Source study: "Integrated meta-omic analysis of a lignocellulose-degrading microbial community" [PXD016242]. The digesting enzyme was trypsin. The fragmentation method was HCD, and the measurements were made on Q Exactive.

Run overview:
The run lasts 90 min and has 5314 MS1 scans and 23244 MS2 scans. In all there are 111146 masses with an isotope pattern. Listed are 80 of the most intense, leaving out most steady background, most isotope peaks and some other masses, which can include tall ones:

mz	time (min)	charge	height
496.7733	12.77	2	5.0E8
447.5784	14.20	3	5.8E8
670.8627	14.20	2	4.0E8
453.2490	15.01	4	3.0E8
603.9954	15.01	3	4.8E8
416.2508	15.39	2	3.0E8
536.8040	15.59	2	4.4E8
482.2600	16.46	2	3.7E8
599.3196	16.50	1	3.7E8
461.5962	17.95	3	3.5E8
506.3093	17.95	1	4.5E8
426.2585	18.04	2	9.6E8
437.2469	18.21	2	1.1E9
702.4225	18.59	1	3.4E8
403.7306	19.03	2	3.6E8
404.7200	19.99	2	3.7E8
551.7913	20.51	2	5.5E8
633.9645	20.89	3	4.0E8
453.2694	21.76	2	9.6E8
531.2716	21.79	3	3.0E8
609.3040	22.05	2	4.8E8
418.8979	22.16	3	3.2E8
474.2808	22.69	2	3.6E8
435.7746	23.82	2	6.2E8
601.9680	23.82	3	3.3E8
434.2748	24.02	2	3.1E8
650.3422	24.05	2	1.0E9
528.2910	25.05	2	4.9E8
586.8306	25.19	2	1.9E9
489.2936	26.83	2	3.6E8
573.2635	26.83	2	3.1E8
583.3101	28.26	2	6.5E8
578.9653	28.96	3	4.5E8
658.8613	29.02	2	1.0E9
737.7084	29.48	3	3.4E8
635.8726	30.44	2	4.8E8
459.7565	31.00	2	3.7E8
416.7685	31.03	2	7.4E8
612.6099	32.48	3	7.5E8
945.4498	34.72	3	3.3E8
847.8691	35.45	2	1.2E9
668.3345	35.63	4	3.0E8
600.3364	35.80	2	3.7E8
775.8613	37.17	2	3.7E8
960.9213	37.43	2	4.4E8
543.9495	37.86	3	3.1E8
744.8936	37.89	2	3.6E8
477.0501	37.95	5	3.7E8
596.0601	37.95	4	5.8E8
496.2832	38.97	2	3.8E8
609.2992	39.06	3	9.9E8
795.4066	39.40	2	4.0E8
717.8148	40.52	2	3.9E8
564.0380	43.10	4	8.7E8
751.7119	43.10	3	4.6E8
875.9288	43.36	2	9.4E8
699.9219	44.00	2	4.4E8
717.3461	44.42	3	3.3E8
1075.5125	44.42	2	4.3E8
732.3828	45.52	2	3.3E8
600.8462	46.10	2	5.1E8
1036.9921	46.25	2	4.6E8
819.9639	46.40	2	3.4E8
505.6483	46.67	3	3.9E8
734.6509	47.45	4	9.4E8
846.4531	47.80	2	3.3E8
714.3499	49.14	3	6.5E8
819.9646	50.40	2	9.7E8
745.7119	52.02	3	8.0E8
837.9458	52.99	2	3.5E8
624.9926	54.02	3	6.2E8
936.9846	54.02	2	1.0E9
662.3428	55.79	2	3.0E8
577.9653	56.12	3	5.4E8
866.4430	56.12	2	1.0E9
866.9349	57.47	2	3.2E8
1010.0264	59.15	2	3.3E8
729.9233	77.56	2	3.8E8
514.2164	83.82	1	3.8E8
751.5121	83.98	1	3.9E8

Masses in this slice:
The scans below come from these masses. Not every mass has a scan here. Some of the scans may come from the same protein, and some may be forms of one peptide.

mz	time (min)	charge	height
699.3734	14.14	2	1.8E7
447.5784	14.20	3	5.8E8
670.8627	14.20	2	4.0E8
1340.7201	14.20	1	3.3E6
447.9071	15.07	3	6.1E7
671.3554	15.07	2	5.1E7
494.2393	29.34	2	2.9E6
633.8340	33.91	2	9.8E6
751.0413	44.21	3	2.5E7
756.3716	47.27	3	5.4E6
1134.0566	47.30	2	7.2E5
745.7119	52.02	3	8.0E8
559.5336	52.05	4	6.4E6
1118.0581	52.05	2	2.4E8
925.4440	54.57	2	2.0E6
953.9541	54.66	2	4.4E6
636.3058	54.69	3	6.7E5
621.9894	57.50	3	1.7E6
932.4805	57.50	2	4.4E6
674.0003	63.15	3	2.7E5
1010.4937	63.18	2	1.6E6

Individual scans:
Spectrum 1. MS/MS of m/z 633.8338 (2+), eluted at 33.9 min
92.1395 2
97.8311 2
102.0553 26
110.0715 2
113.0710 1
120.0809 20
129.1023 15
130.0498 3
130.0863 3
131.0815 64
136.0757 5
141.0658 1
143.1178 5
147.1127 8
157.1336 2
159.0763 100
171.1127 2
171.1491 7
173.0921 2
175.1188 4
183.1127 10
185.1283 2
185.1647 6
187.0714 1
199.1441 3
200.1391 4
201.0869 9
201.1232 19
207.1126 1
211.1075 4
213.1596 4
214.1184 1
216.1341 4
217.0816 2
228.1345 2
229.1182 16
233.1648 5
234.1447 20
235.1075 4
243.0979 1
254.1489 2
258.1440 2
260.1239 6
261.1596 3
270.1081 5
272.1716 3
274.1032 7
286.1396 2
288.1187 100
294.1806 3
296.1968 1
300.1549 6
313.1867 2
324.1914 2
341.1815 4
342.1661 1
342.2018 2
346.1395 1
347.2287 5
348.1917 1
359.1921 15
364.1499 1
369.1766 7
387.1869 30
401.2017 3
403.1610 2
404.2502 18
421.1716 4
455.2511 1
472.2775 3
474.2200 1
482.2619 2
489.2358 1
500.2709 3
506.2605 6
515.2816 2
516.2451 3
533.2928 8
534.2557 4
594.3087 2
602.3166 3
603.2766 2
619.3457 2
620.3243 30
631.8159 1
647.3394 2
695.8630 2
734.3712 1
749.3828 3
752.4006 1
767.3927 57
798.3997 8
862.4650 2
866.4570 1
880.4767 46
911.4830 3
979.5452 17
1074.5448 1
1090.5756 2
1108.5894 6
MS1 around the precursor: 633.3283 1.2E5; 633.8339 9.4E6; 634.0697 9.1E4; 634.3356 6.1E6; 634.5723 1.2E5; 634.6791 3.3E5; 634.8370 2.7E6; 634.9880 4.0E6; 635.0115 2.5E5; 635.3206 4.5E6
Annotated peaks:
147.1127  y1+
234.1447  y2+
347.2287  y3+
404.2502  y4+
533.2928  y5+
620.3243  y6+
767.3927  y7+
880.4767  y8+
979.5452  y9+
1108.5894  y10+
159.0763  b2+
288.1187  b3+
387.1869  b4+
500.2709  b5+
647.3394  b6+
734.3712  b7+
129.1023  y1-H2O+
130.0863  y1-NH3+
216.1341  y2-H2O+
515.2816  y5-H2O+
602.3166  y6-H2O+
749.3828  y7-H2O+
862.4650  y8-H2O+
1090.5756  y10-H2O+
141.0658  b2-H2O+
270.1081  b3-H2O+
369.1766  b4-H2O+
482.2619  b5-H2O+
131.0815  a2+
260.1239  a3+
359.1921  a4+
472.2775  a5+
619.3457  a6+
143.1178  int GL-CO
171.1127  int GL
173.0921  int AE-CO
183.1127  int LS-H2O
185.1647  int VI-CO
187.0714  int EG
201.0869  int AE
201.1232  int LS
207.1126  int FS-CO
211.1075  int EV-H2O
213.1596  int VI
217.0816  int SE
229.1182  int EV
233.1648  int IF-CO
235.1075  int FS
258.1440  int GLS
261.1596  int IF
274.1032  int SEG
300.1549  int AEV
324.1914  int EVI-H2O
342.2018  int EVI
346.1395  int FSE-H2O
348.1917  int IFS
364.1499  int FSE
421.1716  int FSEG
102.0553  imm. E
120.0809  imm. F
First choice: SAEVIFSEGLSK 0.99

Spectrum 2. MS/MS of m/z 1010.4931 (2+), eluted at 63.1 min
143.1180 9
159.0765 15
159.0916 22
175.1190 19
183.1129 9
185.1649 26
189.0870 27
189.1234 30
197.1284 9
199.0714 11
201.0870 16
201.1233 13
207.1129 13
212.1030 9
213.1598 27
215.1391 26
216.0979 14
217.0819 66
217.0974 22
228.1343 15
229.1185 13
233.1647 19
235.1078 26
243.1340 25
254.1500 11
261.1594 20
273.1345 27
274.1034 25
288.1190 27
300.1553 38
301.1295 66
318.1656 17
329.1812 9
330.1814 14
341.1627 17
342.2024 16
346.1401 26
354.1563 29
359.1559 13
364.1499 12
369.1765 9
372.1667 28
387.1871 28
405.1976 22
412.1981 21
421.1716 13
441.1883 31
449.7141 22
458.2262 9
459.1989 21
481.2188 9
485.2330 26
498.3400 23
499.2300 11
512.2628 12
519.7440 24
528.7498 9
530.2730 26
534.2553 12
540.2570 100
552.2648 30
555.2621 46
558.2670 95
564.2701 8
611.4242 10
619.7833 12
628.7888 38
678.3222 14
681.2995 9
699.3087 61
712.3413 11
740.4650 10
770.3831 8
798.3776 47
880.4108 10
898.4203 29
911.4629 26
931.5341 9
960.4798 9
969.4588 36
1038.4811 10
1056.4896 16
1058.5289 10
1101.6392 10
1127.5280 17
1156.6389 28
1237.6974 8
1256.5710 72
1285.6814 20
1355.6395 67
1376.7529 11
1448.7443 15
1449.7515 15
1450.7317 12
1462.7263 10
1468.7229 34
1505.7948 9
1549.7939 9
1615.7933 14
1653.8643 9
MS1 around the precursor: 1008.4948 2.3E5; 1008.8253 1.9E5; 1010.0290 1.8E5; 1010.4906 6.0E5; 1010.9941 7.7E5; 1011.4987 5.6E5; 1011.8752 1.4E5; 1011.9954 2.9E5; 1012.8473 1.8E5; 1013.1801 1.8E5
Annotated peaks:
189.1234  y2+
318.1656  y3+
405.1976  y4+
552.2648  y5+
1462.7263  y14+
301.1295  b2+
372.1667  b3+
459.1989  b4+
558.2670  b5+
712.3413  b7+
898.4203  b8+
969.4588  b9+
485.2330  b9++
1056.4896  b10+
528.7498  b10++
1127.5280  b11+
564.2701  b11++
1256.5710  b12+
628.7888  b12++
1355.6395  b13+
678.3222  b13++
1468.7229  b14+
1615.7933  b15+
300.1553  y3-H2O+
387.1871  y4-H2O+
534.2553  y5-H2O+
354.1563  b3-H2O+
441.1883  b4-H2O+
540.2570  b5-H2O+
880.4108  b8-H2O+
1038.4811  b10-H2O+
519.7440  b10-H2O++
555.2621  b11-H2O++
619.7833  b12-H2O++
273.1345  a2+
530.2730  a5+
159.0765  int AS
185.1649  int VI-CO
189.0870  int SE-CO
197.1284  int VP
199.0714  int SE-H2O
201.0870  int AE
201.1233  int EV-CO
207.1129  int YA-CO
213.1598  int VI
217.0819  int SE
229.1185  int EV
233.1647  int IF-CO
235.1078  int YA
254.1500  int VPG
261.1594  int IF
274.1034  int SEG
288.1190  int SAE
341.1627  int PGW
342.2024  int EVI
346.1401  int FSE-H2O
359.1559  int ASAE
364.1499  int FSE
412.1981  int PGWA
421.1716  int FSEG
499.2300  int PGWAS
159.0916  imm. W
First choice: HYASVPGWASAEVIFSEGL 0.99

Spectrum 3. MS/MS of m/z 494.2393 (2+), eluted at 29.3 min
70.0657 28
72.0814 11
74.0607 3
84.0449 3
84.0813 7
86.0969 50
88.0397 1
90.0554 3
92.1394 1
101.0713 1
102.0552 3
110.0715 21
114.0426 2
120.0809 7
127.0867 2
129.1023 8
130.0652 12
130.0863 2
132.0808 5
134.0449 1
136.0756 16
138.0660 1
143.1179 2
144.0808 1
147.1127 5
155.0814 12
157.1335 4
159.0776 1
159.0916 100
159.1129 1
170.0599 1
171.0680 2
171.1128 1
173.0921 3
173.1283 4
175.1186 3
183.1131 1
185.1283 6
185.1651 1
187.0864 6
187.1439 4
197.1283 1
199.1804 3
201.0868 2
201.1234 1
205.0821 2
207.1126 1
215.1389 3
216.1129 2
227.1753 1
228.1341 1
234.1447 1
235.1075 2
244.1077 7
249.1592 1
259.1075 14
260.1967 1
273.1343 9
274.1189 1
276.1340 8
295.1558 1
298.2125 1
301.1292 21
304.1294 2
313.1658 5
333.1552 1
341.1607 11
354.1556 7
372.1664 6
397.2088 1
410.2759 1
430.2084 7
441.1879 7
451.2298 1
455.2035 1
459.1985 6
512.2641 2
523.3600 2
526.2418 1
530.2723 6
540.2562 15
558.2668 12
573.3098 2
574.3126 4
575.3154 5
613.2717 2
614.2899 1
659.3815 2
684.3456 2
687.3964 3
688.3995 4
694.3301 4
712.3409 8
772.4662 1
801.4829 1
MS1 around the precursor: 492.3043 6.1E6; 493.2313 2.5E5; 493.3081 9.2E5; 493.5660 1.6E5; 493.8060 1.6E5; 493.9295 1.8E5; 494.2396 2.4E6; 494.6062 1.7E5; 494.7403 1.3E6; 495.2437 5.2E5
Against scan 2, this peptide measures about 1032.51 Da lighter. The peaks in common include that scan's b2+, b3+, b4+, b5+ and b7+. Shifted by that mass: that scan's y14+ to 430.2084 (y4+ here).
Annotated peaks:
90.0554  y1+
276.1340  y2+
333.1552  y3+
430.2084  y4+
301.1292  b2+
372.1664  b3+
459.1985  b4+
558.2668  b5+
712.3409  b7+
354.1556  b3-H2O+
441.1879  b4-H2O+
540.2562  b5-H2O+
694.3301  b7-H2O+
273.1343  a2+
530.2723  a5+
684.3456  a7+
127.0867  int PG-CO
155.0814  int PG
159.0776  int AS
197.1283  int VP
207.1126  int YA-CO
216.1129  int GW-CO
235.1075  int YA
244.1077  int GW
341.1607  int PGW
70.0657  imm. P
72.0814  imm. V
110.0715  imm. H
136.0756  imm. Y
159.0916  imm. W
First choice: HYASVPGWA 0.99

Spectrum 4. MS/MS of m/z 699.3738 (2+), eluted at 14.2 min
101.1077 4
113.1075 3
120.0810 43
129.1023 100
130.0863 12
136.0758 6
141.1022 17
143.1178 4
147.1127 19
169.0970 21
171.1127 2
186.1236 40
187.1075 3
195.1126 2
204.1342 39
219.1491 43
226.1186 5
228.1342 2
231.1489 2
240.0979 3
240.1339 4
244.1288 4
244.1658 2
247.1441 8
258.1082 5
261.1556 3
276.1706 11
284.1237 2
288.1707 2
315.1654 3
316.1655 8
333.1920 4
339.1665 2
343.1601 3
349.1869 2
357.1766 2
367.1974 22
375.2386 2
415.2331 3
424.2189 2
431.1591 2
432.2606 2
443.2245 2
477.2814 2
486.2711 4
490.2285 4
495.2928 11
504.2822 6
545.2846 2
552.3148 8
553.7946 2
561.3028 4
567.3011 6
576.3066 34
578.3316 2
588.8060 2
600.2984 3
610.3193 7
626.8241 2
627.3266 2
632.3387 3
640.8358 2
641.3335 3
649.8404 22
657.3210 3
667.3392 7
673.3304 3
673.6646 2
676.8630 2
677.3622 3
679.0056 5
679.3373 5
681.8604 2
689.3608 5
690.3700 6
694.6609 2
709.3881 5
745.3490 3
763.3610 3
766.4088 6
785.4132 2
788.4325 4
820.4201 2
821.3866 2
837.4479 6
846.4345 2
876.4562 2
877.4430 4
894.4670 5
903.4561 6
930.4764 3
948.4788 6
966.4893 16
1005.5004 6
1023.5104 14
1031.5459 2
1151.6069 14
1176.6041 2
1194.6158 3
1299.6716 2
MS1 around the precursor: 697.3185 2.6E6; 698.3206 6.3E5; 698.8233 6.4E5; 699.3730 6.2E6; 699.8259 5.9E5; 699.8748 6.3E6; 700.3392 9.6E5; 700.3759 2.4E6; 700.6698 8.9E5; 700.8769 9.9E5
Annotated peaks:
147.1127  y1+
204.1342  y2+
367.1974  y3+
495.2928  y4+
610.3193  y5+
709.3881  y6+
837.4479  y7+
966.4893  y8+
1151.6069  y9+
576.3066  y9++
649.8404  y10++
247.1441  b2+
432.2606  b3+
561.3028  b4+
689.3608  b5+
788.4325  b6+
903.4561  b7+
1031.5459  b8+
1194.6158  b9+
129.1023  y1-H2O+
130.0863  y1-NH3+
186.1236  y2-H2O+
187.1075  y2-NH3+
349.1869  y3-H2O+
477.2814  y4-H2O+
820.4201  y7-NH3+
948.4788  y8-H2O+
567.3011  y9-H2O++
640.8358  y10-H2O++
641.3335  y10-NH3++
415.2331  b3-NH3+
443.2245  b7-H2O++
1176.6041  b9-H2O+
588.8060  b9-H2O++
219.1491  a2+
690.3700  precursor-H2O++
228.1342  int QV
240.0979  int EQ-H2O
244.1288  int DK
258.1082  int EQ
315.1654  int K[+57.0215]E
333.1920  int FK[+57.0215]
339.1665  int EQV-H2O
343.1601  int QVD
357.1766  int EQV
101.1077  imm. K
120.0810  imm. F
136.0758  imm. Y
First choice: VFK[+57.0215]EQVDKYGK 0.30; alternatively VFKEQVD[+57.0215]KYGK 0.05
Same sequence; the site is what is uncertain.

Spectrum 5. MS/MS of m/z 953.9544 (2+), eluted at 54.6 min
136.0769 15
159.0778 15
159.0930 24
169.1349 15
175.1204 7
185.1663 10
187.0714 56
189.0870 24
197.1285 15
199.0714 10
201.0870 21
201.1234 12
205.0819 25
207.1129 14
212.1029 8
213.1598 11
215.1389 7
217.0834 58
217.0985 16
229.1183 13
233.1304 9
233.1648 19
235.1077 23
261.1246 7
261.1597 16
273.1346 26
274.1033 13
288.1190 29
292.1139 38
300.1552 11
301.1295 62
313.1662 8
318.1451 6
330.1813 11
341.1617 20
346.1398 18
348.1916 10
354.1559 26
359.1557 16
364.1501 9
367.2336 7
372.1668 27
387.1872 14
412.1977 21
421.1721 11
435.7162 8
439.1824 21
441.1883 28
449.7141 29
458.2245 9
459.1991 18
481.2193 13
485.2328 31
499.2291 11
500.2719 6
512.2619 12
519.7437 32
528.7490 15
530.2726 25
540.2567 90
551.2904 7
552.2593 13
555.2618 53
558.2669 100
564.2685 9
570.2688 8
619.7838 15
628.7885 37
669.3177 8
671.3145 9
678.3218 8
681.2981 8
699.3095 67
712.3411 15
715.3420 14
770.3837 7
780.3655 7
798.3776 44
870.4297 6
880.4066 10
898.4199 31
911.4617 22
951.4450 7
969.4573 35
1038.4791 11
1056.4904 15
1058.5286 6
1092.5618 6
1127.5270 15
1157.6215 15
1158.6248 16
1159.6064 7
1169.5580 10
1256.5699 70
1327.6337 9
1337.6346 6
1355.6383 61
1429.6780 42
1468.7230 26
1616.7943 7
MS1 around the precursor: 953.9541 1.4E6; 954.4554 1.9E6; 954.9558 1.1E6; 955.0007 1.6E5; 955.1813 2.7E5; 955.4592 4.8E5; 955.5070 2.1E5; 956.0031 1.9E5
Relative to scan 2, the neutral mass is about 113.08 Da lighter. Shared peaks include that scan's b10++, b11+, b11++, b12+, b12++, b13+, b13++ and b14+. Shifted by that mass: scan 2's y3+ to 205.0819 (y2+ here), y4+ to 292.1139 (y3+ here), y5+ to 439.1824 (y4+ here).
Annotated peaks:
205.0819  y2+
292.1139  y3+
439.1824  y4+
301.1295  b2+
372.1668  b3+
459.1991  b4+
558.2669  b5+
712.3411  b7+
898.4199  b8+
969.4573  b9+
485.2328  b9++
1056.4904  b10+
528.7490  b10++
1127.5270  b11+
564.2685  b11++
1256.5699  b12+
628.7885  b12++
1355.6383  b13+
678.3218  b13++
1468.7230  b14+
187.0714  y2-H2O+
274.1033  y3-H2O+
421.1721  y4-H2O+
354.1559  b3-H2O+
441.1883  b4-H2O+
540.2567  b5-H2O+
880.4066  b8-H2O+
951.4450  b9-H2O+
1038.4791  b10-H2O+
519.7437  b10-H2O++
555.2618  b11-H2O++
619.7838  b12-H2O++
1337.6346  b13-H2O+
669.3177  b13-H2O++
273.1346  a2+
530.2726  a5+
870.4297  a8+
159.0778  int AS
169.1349  int VP-CO
185.1663  int VI-CO
189.0870  int SE-CO
197.1285  int VP
199.0714  int SE-H2O
201.0870  int AE
201.1234  int EV-CO
207.1129  int YA-CO
213.1598  int VI
217.0834  int SE
229.1183  int EV
233.1648  int IF-CO
235.1077  int YA
261.1597  int IF
288.1190  int SAE
300.1552  int AEV
330.1813  int IFS-H2O
341.1617  int PGW
346.1398  int FSE-H2O
348.1916  int IFS
359.1557  int ASAE
364.1501  int FSE
387.1872  int SAEV
412.1977  int PGWA
499.2291  int PGWAS
570.2688  int PGWASA
136.0769  imm. Y
159.0930  imm. W
First choice: HYASVPGWASAEVIFSEG 0.99

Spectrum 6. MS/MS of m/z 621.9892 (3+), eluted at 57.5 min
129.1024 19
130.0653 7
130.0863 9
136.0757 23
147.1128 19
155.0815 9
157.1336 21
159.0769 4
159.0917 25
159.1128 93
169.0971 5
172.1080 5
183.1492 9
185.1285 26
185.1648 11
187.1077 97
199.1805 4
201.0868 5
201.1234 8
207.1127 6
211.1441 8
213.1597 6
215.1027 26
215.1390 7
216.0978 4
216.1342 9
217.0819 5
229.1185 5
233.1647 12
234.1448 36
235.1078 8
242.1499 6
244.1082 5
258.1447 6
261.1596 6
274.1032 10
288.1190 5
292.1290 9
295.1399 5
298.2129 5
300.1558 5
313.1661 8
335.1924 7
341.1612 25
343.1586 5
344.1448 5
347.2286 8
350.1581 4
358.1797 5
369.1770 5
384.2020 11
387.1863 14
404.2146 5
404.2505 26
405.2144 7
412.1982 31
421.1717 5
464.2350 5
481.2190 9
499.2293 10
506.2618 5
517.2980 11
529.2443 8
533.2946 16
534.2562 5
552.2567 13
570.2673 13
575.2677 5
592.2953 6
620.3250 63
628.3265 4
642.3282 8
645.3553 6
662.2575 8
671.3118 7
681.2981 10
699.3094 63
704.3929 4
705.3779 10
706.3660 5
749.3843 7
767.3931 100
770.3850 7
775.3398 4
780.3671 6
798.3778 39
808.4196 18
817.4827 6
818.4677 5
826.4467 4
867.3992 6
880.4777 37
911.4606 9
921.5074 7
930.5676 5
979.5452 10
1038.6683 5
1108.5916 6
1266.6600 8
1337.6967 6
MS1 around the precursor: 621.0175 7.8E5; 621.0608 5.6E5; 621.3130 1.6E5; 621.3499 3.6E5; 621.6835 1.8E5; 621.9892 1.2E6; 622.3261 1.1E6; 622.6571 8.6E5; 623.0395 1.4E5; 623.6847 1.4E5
Relative to scan 1, the neutral mass is about 597.29 Da heavier. The peaks in common include scan 1's y3+, y4+, y5+, y6+, y7+, y8+, y9+ and y10+.
Annotated peaks:
147.1128  y1+
234.1448  y2+
347.2286  y3+
404.2505  y4+
533.2946  y5+
620.3250  y6+
767.3931  y7+
384.2020  y7++
880.4777  y8+
979.5452  y9+
1108.5916  y10+
1266.6600  y12+
1337.6967  y13+
187.1077  b2+
129.1024  y1-H2O+
130.0863  y1-NH3+
216.1342  y2-H2O+
258.1447  y5-H2O++
749.3843  y7-H2O+
169.0971  b2-H2O+
867.3992  b9-H2O+
159.1128  a2+
155.0815  int PG
159.0769  int AS
185.1648  int VI-CO
201.0868  int AE
201.1234  int LS
207.1127  int FS-CO
213.1597  int VI
217.0819  int SE
229.1185  int EV
233.1647  int IF-CO
235.1078  int FS
244.1082  int GW
261.1596  int IF
274.1032  int SEG
288.1190  int SAE
300.1558  int AEV
341.1612  int PGW
387.1863  int SAEV
412.1982  int PGWA
421.1717  int FSEG
499.2293  int PGWAS
570.2673  int PGWASA
159.0917  imm. W
First choice: SVPGWASAEVIFSEGLSK 0.99

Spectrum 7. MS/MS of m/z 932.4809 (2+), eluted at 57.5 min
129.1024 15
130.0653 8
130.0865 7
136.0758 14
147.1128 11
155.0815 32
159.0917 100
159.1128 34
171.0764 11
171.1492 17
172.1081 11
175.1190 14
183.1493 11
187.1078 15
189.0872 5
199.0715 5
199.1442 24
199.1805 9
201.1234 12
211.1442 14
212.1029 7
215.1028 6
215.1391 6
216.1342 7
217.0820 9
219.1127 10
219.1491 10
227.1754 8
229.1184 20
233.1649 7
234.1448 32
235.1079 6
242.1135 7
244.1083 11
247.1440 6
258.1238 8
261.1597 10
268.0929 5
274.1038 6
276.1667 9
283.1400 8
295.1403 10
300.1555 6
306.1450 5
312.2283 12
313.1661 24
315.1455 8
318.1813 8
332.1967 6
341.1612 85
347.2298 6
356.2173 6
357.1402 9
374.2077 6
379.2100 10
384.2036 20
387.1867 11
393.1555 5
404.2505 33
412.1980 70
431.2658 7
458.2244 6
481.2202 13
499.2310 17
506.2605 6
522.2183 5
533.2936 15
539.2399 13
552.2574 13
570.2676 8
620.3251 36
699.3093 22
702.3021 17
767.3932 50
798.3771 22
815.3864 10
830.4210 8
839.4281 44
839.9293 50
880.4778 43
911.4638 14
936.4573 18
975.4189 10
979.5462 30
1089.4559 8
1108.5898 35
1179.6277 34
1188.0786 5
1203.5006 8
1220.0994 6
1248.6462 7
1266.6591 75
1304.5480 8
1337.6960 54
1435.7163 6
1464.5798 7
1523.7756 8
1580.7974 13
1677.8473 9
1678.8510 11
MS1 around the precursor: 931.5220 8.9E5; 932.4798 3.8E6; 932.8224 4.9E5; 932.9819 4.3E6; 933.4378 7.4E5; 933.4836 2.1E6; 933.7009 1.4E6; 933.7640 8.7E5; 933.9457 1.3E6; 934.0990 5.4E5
Same neutral mass as scan 6, at another charge and at about the same time. Shared peaks include scan 6's y5+, y6+, y7+, y8+, y9+, y10+, y12+ and y13+.
Annotated peaks:
147.1128  y1+
234.1448  y2+
347.2298  y3+
404.2505  y4+
533.2936  y5+
620.3251  y6+
767.3932  y7+
880.4778  y8+
979.5462  y9+
1108.5898  y10+
1179.6277  y11+
1266.6591  y12+
1337.6960  y13+
1523.7756  y14+
1580.7974  y15+
1677.8473  y16+
839.4281  y16++
187.1078  b2+
129.1024  y1-H2O+
130.0865  y1-NH3+
216.1342  y2-H2O+
1248.6462  y12-H2O+
830.4210  y16-H2O++
159.1128  a2+
155.0815  int PG
189.0872  int SE-CO
199.0715  int SE-H2O
201.1234  int LS
217.0820  int SE
229.1184  int EV
233.1649  int IF-CO
235.1079  int FS
244.1083  int GW
258.1238  int WA
261.1597  int IF
274.1038  int SEG
300.1555  int AEV
315.1455  int GWA
341.1612  int PGW
387.1867  int SAEV
412.1980  int PGWA
499.2310  int PGWAS
570.2676  int PGWASA
159.0917  imm. W
839.9293  y16++ 13C
1678.8510  y16+ 13C
First choice: SVPGWASAEVIFSEGLSK 0.99

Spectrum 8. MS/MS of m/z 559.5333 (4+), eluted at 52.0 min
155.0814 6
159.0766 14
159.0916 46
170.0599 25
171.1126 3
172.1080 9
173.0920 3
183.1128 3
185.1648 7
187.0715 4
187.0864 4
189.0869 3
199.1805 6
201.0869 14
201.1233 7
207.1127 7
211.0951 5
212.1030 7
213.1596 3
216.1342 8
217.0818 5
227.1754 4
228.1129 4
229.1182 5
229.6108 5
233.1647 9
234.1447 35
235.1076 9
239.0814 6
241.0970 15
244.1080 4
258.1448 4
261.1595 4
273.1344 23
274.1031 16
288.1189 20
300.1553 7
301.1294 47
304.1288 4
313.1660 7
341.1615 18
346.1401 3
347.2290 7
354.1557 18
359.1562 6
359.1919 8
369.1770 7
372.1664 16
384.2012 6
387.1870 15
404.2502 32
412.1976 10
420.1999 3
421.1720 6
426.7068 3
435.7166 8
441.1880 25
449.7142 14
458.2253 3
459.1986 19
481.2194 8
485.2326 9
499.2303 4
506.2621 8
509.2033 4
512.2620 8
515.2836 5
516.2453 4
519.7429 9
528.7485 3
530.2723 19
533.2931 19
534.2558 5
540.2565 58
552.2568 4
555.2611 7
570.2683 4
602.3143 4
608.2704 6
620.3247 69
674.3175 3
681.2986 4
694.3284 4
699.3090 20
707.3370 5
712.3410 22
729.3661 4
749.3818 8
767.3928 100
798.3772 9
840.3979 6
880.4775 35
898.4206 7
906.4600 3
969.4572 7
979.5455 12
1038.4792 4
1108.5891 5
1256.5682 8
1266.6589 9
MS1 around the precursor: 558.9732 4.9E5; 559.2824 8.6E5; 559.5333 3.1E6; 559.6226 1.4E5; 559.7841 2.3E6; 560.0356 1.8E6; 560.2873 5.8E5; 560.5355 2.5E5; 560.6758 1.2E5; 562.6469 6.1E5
Against scan 2, the neutral mass is about 215.13 Da heavier. The peaks in common include that scan's b3+, b4+, b7+, b8+, b9+, b9++, b10++ and b12+. Shifted by that mass: scan 2's y2+ to 404.2502 (y4+ here), y3+ to 533.2931 (y5+ here), y4+ to 620.3247 (y6+ here), y5+ to 767.3928 (y7+ here).
Annotated peaks:
234.1447  y2+
347.2290  y3+
404.2502  y4+
533.2931  y5+
620.3247  y6+
767.3928  y7+
384.2012  y7++
880.4775  y8+
979.5455  y9+
1108.5891  y10+
1266.6589  y12+
301.1294  b2+
372.1664  b3+
459.1986  b4+
712.3410  b7+
898.4206  b8+
449.7142  b8++
969.4572  b9+
485.2326  b9++
528.7485  b10++
1256.5682  b12+
216.1342  y2-H2O+
515.2836  y5-H2O+
258.1448  y5-H2O++
602.3143  y6-H2O+
749.3818  y7-H2O+
354.1557  b3-H2O+
441.1880  b4-H2O+
540.2565  b5-H2O+
694.3284  b7-H2O+
1038.4792  b10-H2O+
519.7429  b10-H2O++
555.2611  b11-H2O++
273.1344  a2+
155.0814  int PG
159.0766  int AS
171.1126  int GL
173.0920  int AE-CO
183.1128  int LS-H2O
185.1648  int VI-CO
187.0715  int EG
189.0869  int SE-CO
201.0869  int AE
201.1233  int LS
207.1127  int YA-CO
213.1596  int VI
217.0818  int SE
229.1182  int EV
233.1647  int IF-CO
235.1076  int YA
244.1080  int GW
261.1595  int IF
274.1031  int SEG
288.1189  int SAE
300.1553  int AEV
341.1615  int PGW
359.1562  int ASAE
387.1870  int SAEV
412.1976  int PGWA
421.1720  int FSEG
499.2303  int PGWAS
570.2683  int PGWASA
159.0916  imm. W
First choice: HYASVPGWASAEVIFSEGLSK 0.99

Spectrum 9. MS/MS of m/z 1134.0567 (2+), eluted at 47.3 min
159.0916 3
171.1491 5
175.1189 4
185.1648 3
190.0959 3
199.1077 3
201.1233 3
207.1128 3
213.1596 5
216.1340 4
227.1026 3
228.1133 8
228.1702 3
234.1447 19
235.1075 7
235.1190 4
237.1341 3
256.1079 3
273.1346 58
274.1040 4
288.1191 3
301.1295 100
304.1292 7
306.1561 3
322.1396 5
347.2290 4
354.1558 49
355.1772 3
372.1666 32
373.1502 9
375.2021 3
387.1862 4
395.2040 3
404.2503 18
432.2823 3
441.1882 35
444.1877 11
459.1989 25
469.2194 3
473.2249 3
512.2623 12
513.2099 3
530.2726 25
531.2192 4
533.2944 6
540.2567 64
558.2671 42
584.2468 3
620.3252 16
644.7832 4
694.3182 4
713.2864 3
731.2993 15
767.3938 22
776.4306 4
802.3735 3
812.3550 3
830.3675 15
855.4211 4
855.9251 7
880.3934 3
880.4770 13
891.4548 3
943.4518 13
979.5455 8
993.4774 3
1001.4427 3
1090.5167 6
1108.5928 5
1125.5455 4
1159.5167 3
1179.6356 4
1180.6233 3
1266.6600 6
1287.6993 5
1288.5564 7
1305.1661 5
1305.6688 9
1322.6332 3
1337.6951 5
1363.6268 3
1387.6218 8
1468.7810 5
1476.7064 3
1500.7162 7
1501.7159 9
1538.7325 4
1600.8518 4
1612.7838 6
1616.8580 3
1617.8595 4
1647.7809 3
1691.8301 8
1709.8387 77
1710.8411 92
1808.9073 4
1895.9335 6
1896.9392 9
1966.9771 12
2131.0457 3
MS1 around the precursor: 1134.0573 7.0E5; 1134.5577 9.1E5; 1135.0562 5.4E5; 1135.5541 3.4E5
Against scan 8, this peptide measures about 31.99 Da heavier. The peaks in common include scan 8's y4+, y5+, y6+, y7+, y8+, y9+, y10+ and y12+. Shifted by that mass: scan 8's b9+ to 1001.4427, b12+ to 1288.5564.
Annotated peaks:
234.1447  y2+
347.2290  y3+
404.2503  y4+
533.2944  y5+
620.3252  y6+
767.3938  y7+
880.4770  y8+
979.5455  y9+
1108.5928  y10+
1179.6356  y11+
1266.6600  y12+
1337.6951  y13+
1612.7838  y15+
1709.8387  y16+
855.4211  y16++
1808.9073  y17+
1895.9335  y18+
1966.9771  y19+
301.1295  b2+
372.1666  b3+
459.1989  b4+
558.2671  b5+
1001.4427  b9+
1159.5167  b11+
1288.5564  b12+
644.7832  b12++
1387.6218  b13+
694.3182  b13++
1500.7162  b14+
1647.7809  b15+
216.1340  y2-H2O+
1538.7325  y14-NH3+
1691.8301  y16-H2O+
354.1558  b3-H2O+
441.1882  b4-H2O+
540.2567  b5-H2O+
273.1346  a2+
530.2726  a5+
1125.5455  precursor-NH3++
185.1648  int VI-CO
201.1233  int LS
207.1128  int YA-CO
213.1596  int VI
235.1075  int YA
274.1040  int SEG
288.1191  int SAE
304.1292  int YAS-H2O
322.1396  int YAS
373.1502  int PGW[+31.9898]
387.1862  int SAEV
444.1877  int PGW[+31.9898]A
531.2192  int PGW[+31.9898]AS
159.0916  imm. W
855.9251  y16++ 13C
1501.7159  b14+ 13C
1710.8411  y16+ 13C
1896.9392  y18+ 13C
First choice: HYASVPGW[+31.9898]ASAEVIFSEGLSK 0.90

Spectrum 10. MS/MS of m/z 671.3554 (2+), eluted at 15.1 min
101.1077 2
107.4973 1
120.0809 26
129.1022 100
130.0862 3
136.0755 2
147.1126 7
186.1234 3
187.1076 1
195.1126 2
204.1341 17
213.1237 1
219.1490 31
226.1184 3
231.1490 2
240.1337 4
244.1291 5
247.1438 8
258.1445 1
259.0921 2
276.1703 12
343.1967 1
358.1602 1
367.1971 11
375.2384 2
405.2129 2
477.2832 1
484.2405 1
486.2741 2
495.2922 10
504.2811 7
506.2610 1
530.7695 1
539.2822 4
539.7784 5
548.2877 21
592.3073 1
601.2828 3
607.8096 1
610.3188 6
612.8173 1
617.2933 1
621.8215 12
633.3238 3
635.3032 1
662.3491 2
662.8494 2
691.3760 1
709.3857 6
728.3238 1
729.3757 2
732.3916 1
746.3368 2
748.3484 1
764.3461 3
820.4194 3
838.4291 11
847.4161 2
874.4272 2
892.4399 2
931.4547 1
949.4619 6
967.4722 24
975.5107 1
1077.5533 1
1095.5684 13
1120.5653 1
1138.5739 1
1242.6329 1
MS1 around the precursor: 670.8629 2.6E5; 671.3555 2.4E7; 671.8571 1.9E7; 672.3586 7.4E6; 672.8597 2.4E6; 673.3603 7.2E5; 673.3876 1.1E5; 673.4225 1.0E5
Annotated peaks:
147.1126  y1+
204.1341  y2+
367.1971  y3+
495.2922  y4+
610.3188  y5+
709.3857  y6+
838.4291  y7+
967.4722  y8+
484.2405  y8++
1095.5684  y9+
548.2877  y9++
1242.6329  y10+
621.8215  y10++
247.1438  b2+
375.2384  b3+
504.2811  b4+
633.3238  b5+
732.3916  b6+
847.4161  b7+
975.5107  b8+
1138.5739  b9+
129.1022  y1-H2O+
130.0862  y1-NH3+
186.1234  y2-H2O+
187.1076  y2-NH3+
477.2832  y4-H2O+
592.3073  y5-H2O+
691.3760  y6-H2O+
820.4194  y7-H2O+
949.4619  y8-H2O+
1077.5533  y9-H2O+
539.2822  y9-H2O++
539.7784  y9-NH3++
612.8173  y10-H2O++
486.2741  b4-H2O+
1120.5653  b9-H2O+
219.1490  a2+
662.3491  precursor-H2O++
240.1337  int KE-H2O
244.1291  int DK
258.1445  int KE
259.0921  int EQ[+0.9840]
276.1703  int FK
343.1967  int VDK
358.1602  int EQ[+0.9840]V
405.2129  int FKE
506.2610  int VDKY
101.1077  imm. K
120.0809  imm. F
136.0755  imm. Y
662.8494  precursor-H2O++ 13C
First choice: VFKEQ[+0.9840]VDKYGK 0.99

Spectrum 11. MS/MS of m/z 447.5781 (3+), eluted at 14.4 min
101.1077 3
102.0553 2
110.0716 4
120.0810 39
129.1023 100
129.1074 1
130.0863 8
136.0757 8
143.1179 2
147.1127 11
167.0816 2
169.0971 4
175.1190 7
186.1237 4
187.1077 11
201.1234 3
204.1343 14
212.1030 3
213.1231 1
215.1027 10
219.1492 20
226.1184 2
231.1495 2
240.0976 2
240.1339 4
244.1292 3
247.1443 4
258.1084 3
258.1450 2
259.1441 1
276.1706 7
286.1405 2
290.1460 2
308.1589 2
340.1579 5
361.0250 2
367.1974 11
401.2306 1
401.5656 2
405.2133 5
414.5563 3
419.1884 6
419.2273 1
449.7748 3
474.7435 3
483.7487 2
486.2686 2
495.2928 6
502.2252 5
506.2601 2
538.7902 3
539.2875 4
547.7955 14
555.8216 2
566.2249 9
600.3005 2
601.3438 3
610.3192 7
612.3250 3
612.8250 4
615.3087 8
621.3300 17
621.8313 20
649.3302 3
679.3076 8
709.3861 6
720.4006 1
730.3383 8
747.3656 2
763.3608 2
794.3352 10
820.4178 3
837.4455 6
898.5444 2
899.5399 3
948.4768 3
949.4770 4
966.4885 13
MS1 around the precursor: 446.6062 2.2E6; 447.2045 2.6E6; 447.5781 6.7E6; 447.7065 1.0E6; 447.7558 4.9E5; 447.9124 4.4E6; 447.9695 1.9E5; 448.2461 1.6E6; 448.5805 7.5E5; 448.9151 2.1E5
Compared with scan 10, this peptide measures about 0.98 Da lighter. The peaks in common include scan 10's b2+, y1+, y2+, y3+, y4+, y5+ and y6+. Shifted by that mass, divided by the ion's charge: that scan's y7+ to 837.4455, y8+ to 966.4885, y8++ to 483.7487, y9++ to 547.7955, y10++ to 621.3300.
Annotated peaks:
147.1127  y1+
204.1343  y2+
367.1974  y3+
495.2928  y4+
610.3192  y5+
709.3861  y6+
837.4455  y7+
419.2273  y7++
966.4885  y8+
483.7487  y8++
547.7955  y9++
621.3300  y10++
414.5563  y10+++
247.1443  b2+
129.1023  y1-H2O+
130.0863  y1-NH3+
186.1237  y2-H2O+
187.1077  y2-NH3+
820.4178  y7-NH3+
948.4768  y8-H2O+
474.7435  y8-H2O++
538.7902  y9-H2O++
539.2875  y9-NH3++
612.3250  y10-H2O++
486.2686  b4-H2O+
244.1292  b4-NH3++
615.3087  b5-NH3+
308.1589  b5-NH3++
219.1492  a2+
215.1027  int VD
240.0976  int EQ-H2O
240.1339  int KE-H2O
258.1084  int EQ
258.1450  int KE
276.1706  int FK
405.2133  int FKE
506.2601  int VDKY
101.1077  imm. K
102.0553  imm. E
120.0810  imm. F
136.0757  imm. Y
621.8313  y10++ 13C
First choice: VFKEQVDKYGK 0.99

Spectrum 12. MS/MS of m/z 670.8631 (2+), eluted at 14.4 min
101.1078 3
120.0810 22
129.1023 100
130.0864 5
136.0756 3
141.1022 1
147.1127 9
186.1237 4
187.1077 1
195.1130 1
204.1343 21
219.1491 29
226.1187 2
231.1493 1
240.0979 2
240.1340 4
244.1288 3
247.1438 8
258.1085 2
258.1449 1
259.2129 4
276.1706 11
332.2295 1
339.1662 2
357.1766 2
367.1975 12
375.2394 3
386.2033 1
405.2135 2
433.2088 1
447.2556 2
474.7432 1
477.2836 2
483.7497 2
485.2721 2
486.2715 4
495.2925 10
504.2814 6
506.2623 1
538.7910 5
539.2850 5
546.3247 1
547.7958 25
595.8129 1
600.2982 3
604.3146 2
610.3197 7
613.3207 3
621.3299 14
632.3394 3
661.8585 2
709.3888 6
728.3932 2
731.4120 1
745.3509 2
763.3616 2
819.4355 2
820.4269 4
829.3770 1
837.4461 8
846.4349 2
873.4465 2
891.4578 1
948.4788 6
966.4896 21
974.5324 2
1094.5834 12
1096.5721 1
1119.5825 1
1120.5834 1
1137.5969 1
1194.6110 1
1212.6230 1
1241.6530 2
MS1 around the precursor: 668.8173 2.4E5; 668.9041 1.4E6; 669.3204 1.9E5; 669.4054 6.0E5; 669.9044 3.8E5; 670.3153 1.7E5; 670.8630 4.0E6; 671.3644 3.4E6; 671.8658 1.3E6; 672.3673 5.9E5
The same neutral mass as scan 11, in a different charge state and at about the same time. Recurring here: scan 11's y4+, y5+, y6+, y7+, y8+, y8++, y9++ and y10++.
Annotated peaks:
147.1127  y1+
204.1343  y2+
367.1975  y3+
495.2925  y4+
610.3197  y5+
709.3888  y6+
837.4461  y7+
966.4896  y8+
483.7497  y8++
1094.5834  y9+
547.7958  y9++
1241.6530  y10+
621.3299  y10++
247.1438  b2+
375.2394  b3+
504.2814  b4+
632.3394  b5+
731.4120  b6+
846.4349  b7+
974.5324  b8+
1137.5969  b9+
1194.6110  b10+
129.1023  y1-H2O+
130.0864  y1-NH3+
186.1237  y2-H2O+
187.1077  y2-NH3+
477.2836  y4-H2O+
819.4355  y7-H2O+
820.4269  y7-NH3+
948.4788  y8-H2O+
474.7432  y8-H2O++
538.7910  y9-H2O++
539.2850  y9-NH3++
486.2715  b4-H2O+
1119.5825  b9-H2O+
219.1491  a2+
661.8585  precursor-H2O++
240.0979  int EQ-H2O
240.1340  int KE-H2O
244.1288  int DK
258.1085  int EQ
258.1449  int KE
276.1706  int FK
339.1662  int EQV-H2O
357.1766  int EQV
386.2033  int KEQ
405.2135  int FKE
485.2721  int KEQV
506.2623  int VDKY
101.1078  imm. K
120.0810  imm. F
136.0756  imm. Y
1120.5834  b9-H2O+ 13C
First choice: VFKEQVDKYGK 0.99

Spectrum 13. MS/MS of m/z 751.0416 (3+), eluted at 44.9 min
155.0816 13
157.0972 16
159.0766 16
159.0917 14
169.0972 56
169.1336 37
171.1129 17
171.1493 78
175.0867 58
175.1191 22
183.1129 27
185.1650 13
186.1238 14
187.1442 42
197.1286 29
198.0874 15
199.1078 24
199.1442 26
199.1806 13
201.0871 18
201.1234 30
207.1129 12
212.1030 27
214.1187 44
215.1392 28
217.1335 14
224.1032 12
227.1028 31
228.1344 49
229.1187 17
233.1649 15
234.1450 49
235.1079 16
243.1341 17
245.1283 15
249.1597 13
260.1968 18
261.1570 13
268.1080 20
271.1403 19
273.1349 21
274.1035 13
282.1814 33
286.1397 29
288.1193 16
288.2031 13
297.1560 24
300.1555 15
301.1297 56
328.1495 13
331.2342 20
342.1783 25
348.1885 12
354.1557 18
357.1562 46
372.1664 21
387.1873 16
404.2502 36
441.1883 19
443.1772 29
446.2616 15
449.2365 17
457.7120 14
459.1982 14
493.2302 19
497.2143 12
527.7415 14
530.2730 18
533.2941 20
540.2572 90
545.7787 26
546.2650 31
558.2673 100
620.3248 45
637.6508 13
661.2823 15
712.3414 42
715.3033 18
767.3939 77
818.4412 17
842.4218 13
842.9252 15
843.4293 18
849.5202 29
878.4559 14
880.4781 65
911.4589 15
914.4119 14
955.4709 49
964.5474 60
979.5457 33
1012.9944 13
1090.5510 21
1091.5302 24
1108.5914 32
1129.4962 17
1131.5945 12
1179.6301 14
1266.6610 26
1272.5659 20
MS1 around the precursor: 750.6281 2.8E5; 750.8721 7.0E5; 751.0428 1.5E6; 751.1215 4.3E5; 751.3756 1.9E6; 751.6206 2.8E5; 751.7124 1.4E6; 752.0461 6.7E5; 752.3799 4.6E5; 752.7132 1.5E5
Compared with scan 8, the neutral mass is about 16.00 Da heavier. Shared peaks include that scan's y4+, y5+, y6+, y7+, y8+, y9+, y10+ and y12+. Moved by the same mass, divided by the ion's charge: scan 8's b8+ to 914.4119, b8++ to 457.7120, b9++ to 493.2302, b12+ to 1272.5659.
Annotated peaks:
234.1450  y2+
404.2502  y4+
533.2941  y5+
620.3248  y6+
767.3939  y7+
880.4781  y8+
979.5457  y9+
1108.5914  y10+
1179.6301  y11+
1266.6610  y12+
301.1297  b2+
372.1664  b3+
459.1982  b4+
558.2673  b5+
712.3414  b7+
914.4119  b8+
457.7120  b8++
493.2302  b9++
1272.5659  b12+
354.1557  b3-H2O+
441.1883  b4-H2O+
540.2572  b5-H2O+
527.7415  b10-H2O++
273.1349  a2+
530.2730  a5+
274.1035  int SEG
288.1193  int SAE
300.1555  int AEV
357.1562  int PGW[+15.9949]
387.1873  int SAEV
159.0917  imm. W
First choice: HYASVPGW[+15.9949]ASAEVIFSEGLSK 0.70

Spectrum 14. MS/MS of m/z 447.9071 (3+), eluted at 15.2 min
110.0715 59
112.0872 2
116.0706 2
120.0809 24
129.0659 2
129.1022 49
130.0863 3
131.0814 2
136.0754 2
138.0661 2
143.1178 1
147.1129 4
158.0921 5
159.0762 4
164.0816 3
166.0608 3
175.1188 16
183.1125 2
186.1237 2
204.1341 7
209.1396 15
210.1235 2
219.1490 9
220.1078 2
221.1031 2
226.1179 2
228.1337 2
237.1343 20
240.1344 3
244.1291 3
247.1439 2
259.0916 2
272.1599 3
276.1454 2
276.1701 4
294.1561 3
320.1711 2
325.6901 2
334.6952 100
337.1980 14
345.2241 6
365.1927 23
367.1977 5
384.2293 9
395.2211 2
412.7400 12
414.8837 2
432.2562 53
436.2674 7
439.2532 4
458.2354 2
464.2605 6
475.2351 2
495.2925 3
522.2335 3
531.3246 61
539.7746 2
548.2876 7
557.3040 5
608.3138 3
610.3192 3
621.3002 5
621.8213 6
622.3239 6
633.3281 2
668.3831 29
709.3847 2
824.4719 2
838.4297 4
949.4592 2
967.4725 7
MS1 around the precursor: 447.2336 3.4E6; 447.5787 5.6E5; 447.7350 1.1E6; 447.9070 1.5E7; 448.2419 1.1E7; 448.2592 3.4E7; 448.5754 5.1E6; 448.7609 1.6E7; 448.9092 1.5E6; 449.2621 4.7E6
Same neutral mass as scan 10, in a different charge state and at about the same time. Shared peaks include scan 10's y3+, y4+, y5+, y6+, y7+, y8+, y9++ and y10++.
Annotated peaks:
147.1129  y1+
204.1341  y2+
367.1977  y3+
495.2925  y4+
610.3192  y5+
709.3847  y6+
838.4297  y7+
967.4725  y8+
548.2876  y9++
621.8213  y10++
414.8837  y10+++
247.1439  b2+
633.3281  b5+
129.1022  y1-H2O+
130.0863  y1-NH3+
186.1237  y2-H2O+
949.4592  y8-H2O+
475.2351  y8-H2O++
539.7746  y9-NH3++
244.1291  b4-NH3++
219.1490  a2+
120.0809  imm. F
136.0754  imm. Y
622.3239  y10++ 13C
First choice: VFKEQ[+0.9840]VDKYGK 0.90

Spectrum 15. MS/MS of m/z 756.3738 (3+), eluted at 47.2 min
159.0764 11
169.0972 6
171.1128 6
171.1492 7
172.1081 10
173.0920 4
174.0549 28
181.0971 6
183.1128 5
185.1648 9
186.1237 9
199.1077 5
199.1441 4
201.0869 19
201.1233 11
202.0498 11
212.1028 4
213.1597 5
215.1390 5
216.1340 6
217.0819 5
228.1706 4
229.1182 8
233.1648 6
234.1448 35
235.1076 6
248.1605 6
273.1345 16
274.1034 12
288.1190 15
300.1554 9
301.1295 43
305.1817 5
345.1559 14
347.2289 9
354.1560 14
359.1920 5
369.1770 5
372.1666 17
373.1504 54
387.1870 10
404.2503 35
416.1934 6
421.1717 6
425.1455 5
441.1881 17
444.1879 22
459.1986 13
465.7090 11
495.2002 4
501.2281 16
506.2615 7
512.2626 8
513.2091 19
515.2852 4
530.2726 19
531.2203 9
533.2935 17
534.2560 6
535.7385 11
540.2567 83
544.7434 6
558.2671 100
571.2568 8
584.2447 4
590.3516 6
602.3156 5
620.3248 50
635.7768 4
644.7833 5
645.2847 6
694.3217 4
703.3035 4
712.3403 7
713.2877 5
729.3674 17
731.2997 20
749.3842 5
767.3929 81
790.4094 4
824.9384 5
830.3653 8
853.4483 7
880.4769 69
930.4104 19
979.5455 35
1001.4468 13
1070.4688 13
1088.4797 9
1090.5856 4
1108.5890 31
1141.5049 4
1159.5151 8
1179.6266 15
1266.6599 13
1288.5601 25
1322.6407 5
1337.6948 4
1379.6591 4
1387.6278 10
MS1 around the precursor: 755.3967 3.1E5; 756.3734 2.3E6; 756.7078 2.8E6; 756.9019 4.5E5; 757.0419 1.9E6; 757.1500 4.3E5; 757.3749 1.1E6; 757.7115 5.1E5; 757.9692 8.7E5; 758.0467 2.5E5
Same neutral mass as scan 9, at another charge and at about the same time. Recurring here: scan 9's y6+, y7+, y8+, y9+, y10+, y11+, y12+ and y13+.
Annotated peaks:
234.1448  y2+
347.2289  y3+
404.2503  y4+
533.2935  y5+
620.3248  y6+
767.3929  y7+
880.4769  y8+
979.5455  y9+
1108.5890  y10+
1179.6266  y11+
1266.6599  y12+
1337.6948  y13+
301.1295  b2+
372.1666  b3+
459.1986  b4+
558.2671  b5+
712.3403  b7+
930.4104  b8+
465.7090  b8++
1001.4468  b9+
501.2281  b9++
1088.4797  b10+
544.7434  b10++
1159.5151  b11+
1288.5601  b12+
644.7833  b12++
1387.6278  b13+
694.3217  b13++
216.1340  y2-H2O+
515.2852  y5-H2O+
602.3156  y6-H2O+
749.3842  y7-H2O+
1090.5856  y10-H2O+
354.1560  b3-H2O+
441.1881  b4-H2O+
540.2567  b5-H2O+
1070.4688  b10-H2O+
535.7385  b10-H2O++
1141.5049  b11-H2O+
571.2568  b11-H2O++
635.7768  b12-H2O++
273.1345  a2+
530.2726  a5+
159.0764  int AS
171.1128  int GL
173.0920  int AE-CO
183.1128  int LS-H2O
185.1648  int VI-CO
201.0869  int AE
201.1233  int LS
213.1597  int VI
217.0819  int SE
229.1182  int EV
235.1076  int YA
274.1034  int SEG
288.1190  int SAE
300.1554  int AEV
373.1504  int PGW[+31.9898]
387.1870  int SAEV
421.1717  int FSEG
444.1879  int PGW[+31.9898]A
531.2203  int PGW[+31.9898]AS
645.2847  b12++ 13C
First choice: HYASVPGW[+31.9898]ASAEVIFSEGLSK 0.90

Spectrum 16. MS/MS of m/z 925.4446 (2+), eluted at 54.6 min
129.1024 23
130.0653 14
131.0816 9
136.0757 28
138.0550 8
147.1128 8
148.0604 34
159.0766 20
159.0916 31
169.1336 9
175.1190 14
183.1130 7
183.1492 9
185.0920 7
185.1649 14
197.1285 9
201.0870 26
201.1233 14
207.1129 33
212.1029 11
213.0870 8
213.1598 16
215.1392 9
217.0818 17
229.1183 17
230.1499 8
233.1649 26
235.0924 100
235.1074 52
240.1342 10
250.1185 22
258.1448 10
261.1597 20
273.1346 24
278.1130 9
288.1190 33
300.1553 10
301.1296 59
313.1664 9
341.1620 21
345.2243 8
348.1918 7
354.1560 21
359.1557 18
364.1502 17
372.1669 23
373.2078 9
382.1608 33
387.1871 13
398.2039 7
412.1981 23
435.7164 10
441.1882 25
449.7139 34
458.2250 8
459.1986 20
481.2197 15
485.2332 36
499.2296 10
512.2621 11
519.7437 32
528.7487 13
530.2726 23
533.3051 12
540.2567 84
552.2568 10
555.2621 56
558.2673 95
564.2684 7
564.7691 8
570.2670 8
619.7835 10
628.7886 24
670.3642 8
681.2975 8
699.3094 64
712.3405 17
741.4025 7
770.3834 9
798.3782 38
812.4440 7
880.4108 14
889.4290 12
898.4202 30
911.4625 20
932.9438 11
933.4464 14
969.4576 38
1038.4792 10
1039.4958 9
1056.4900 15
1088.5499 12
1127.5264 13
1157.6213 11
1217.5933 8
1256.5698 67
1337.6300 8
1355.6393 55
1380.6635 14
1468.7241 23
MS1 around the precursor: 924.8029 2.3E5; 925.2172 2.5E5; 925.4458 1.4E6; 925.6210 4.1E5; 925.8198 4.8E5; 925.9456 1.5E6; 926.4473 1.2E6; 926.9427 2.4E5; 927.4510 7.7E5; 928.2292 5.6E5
Compared with scan 5, this peptide measures about 57.02 Da lighter. Recurring here: scan 5's b10+, b10++, b11+, b11++, b12+, b12++, b13+ and b14+. Shifted by that mass: that scan's y2+ to 148.0604 (y1+ here), y3+ to 235.0924 (y2+ here), y4+ to 382.1608 (y3+ here).
Annotated peaks:
148.0604  y1+
235.0924  y2+
382.1608  y3+
301.1296  b2+
372.1669  b3+
459.1986  b4+
558.2673  b5+
712.3405  b7+
898.4202  b8+
449.7139  b8++
969.4576  b9+
485.2332  b9++
1056.4900  b10+
528.7487  b10++
1127.5264  b11+
564.2684  b11++
1256.5698  b12+
628.7886  b12++
1355.6393  b13+
1468.7241  b14+
217.0818  y2-H2O+
364.1502  y3-H2O+
354.1560  b3-H2O+
441.1882  b4-H2O+
540.2567  b5-H2O+
880.4108  b8-H2O+
1038.4792  b10-H2O+
519.7437  b10-H2O++
555.2621  b11-H2O++
619.7835  b12-H2O++
1337.6300  b13-H2O+
273.1346  a2+
530.2726  a5+
131.0816  int AS-CO
159.0766  int AS
169.1336  int VP-CO
185.1649  int VI-CO
197.1285  int VP
201.0870  int AE
201.1233  int EV-CO
207.1129  int YA-CO
213.1598  int VI
229.1183  int EV
233.1649  int IF-CO
235.1074  int YA
240.1342  int ASV-H2O
258.1448  int ASV
261.1597  int IF
288.1190  int SAE
300.1553  int AEV
341.1620  int PGW
348.1918  int IFS
359.1557  int ASAE
387.1871  int SAEV
412.1981  int PGWA
499.2296  int PGWAS
570.2670  int PGWASA
136.0757  imm. Y
159.0916  imm. W
564.7691  b11++ 13C
First choice: HYASVPGWASAEVIFSE 0.99

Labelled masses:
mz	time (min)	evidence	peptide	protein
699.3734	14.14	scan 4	VFK[+57.0215]EQVDKYGK (only a guess)	Extracellular solute-binding protein family 1 (A3DE73), if the peptide is right
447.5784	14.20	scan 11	VFKEQVDKYGK	Extracellular solute-binding protein family 1 (A3DE73)
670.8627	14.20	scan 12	VFKEQVDKYGK	Extracellular solute-binding protein family 1 (A3DE73)
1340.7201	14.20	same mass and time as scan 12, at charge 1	VFKEQVDKYGK	Extracellular solute-binding protein family 1 (A3DE73)
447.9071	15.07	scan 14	VFKEQ[+0.9840]VDKYGK	Extracellular solute-binding protein family 1 (A3DE73)
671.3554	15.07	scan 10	VFKEQ[+0.9840]VDKYGK	Extracellular solute-binding protein family 1 (A3DE73)
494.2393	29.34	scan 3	HYASVPGWA	Extracellular solute-binding protein family 1 (A3DE73)
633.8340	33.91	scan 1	SAEVIFSEGLSK	Extracellular solute-binding protein family 1 (A3DE73)
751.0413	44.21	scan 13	HYASVPGW[+15.9949]ASAEVIFSEGLSK (uncertain)	Extracellular solute-binding protein family 1 (A3DE73), if the peptide is right
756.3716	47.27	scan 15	HYASVPGW[+31.9898]ASAEVIFSEGLSK	Extracellular solute-binding protein family 1 (A3DE73)
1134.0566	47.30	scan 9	HYASVPGW[+31.9898]ASAEVIFSEGLSK	Extracellular solute-binding protein family 1 (A3DE73)
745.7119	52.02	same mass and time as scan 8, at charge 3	HYASVPGWASAEVIFSEGLSK	Extracellular solute-binding protein family 1 (A3DE73)
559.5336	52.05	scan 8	HYASVPGWASAEVIFSEGLSK	Extracellular solute-binding protein family 1 (A3DE73)
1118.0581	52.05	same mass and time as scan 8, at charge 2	HYASVPGWASAEVIFSEGLSK	Extracellular solute-binding protein family 1 (A3DE73)
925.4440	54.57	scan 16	HYASVPGWASAEVIFSE	Extracellular solute-binding protein family 1 (A3DE73)
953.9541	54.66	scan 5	HYASVPGWASAEVIFSEG	Extracellular solute-binding protein family 1 (A3DE73)
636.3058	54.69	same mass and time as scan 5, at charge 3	HYASVPGWASAEVIFSEG	Extracellular solute-binding protein family 1 (A3DE73)
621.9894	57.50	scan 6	SVPGWASAEVIFSEGLSK	Extracellular solute-binding protein family 1 (A3DE73)
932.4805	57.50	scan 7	SVPGWASAEVIFSEGLSK	Extracellular solute-binding protein family 1 (A3DE73)
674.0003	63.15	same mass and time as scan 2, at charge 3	HYASVPGWASAEVIFSEGL	Extracellular solute-binding protein family 1 (A3DE73)
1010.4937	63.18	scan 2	HYASVPGWASAEVIFSEGL	Extracellular solute-binding protein family 1 (A3DE73)

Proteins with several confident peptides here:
- Scans 1, 2, 3, 5, 6, 7, 8, 9, 10, 11, 12, 14, 15 and 16: 8 peptides of Extracellular solute-binding protein family 1 (Cthe_1020, A3DE73, Acetivibrio thermocellus). These scans cover residues 391-422 of its 459 residues. Scans 4 and 13 may belong here too.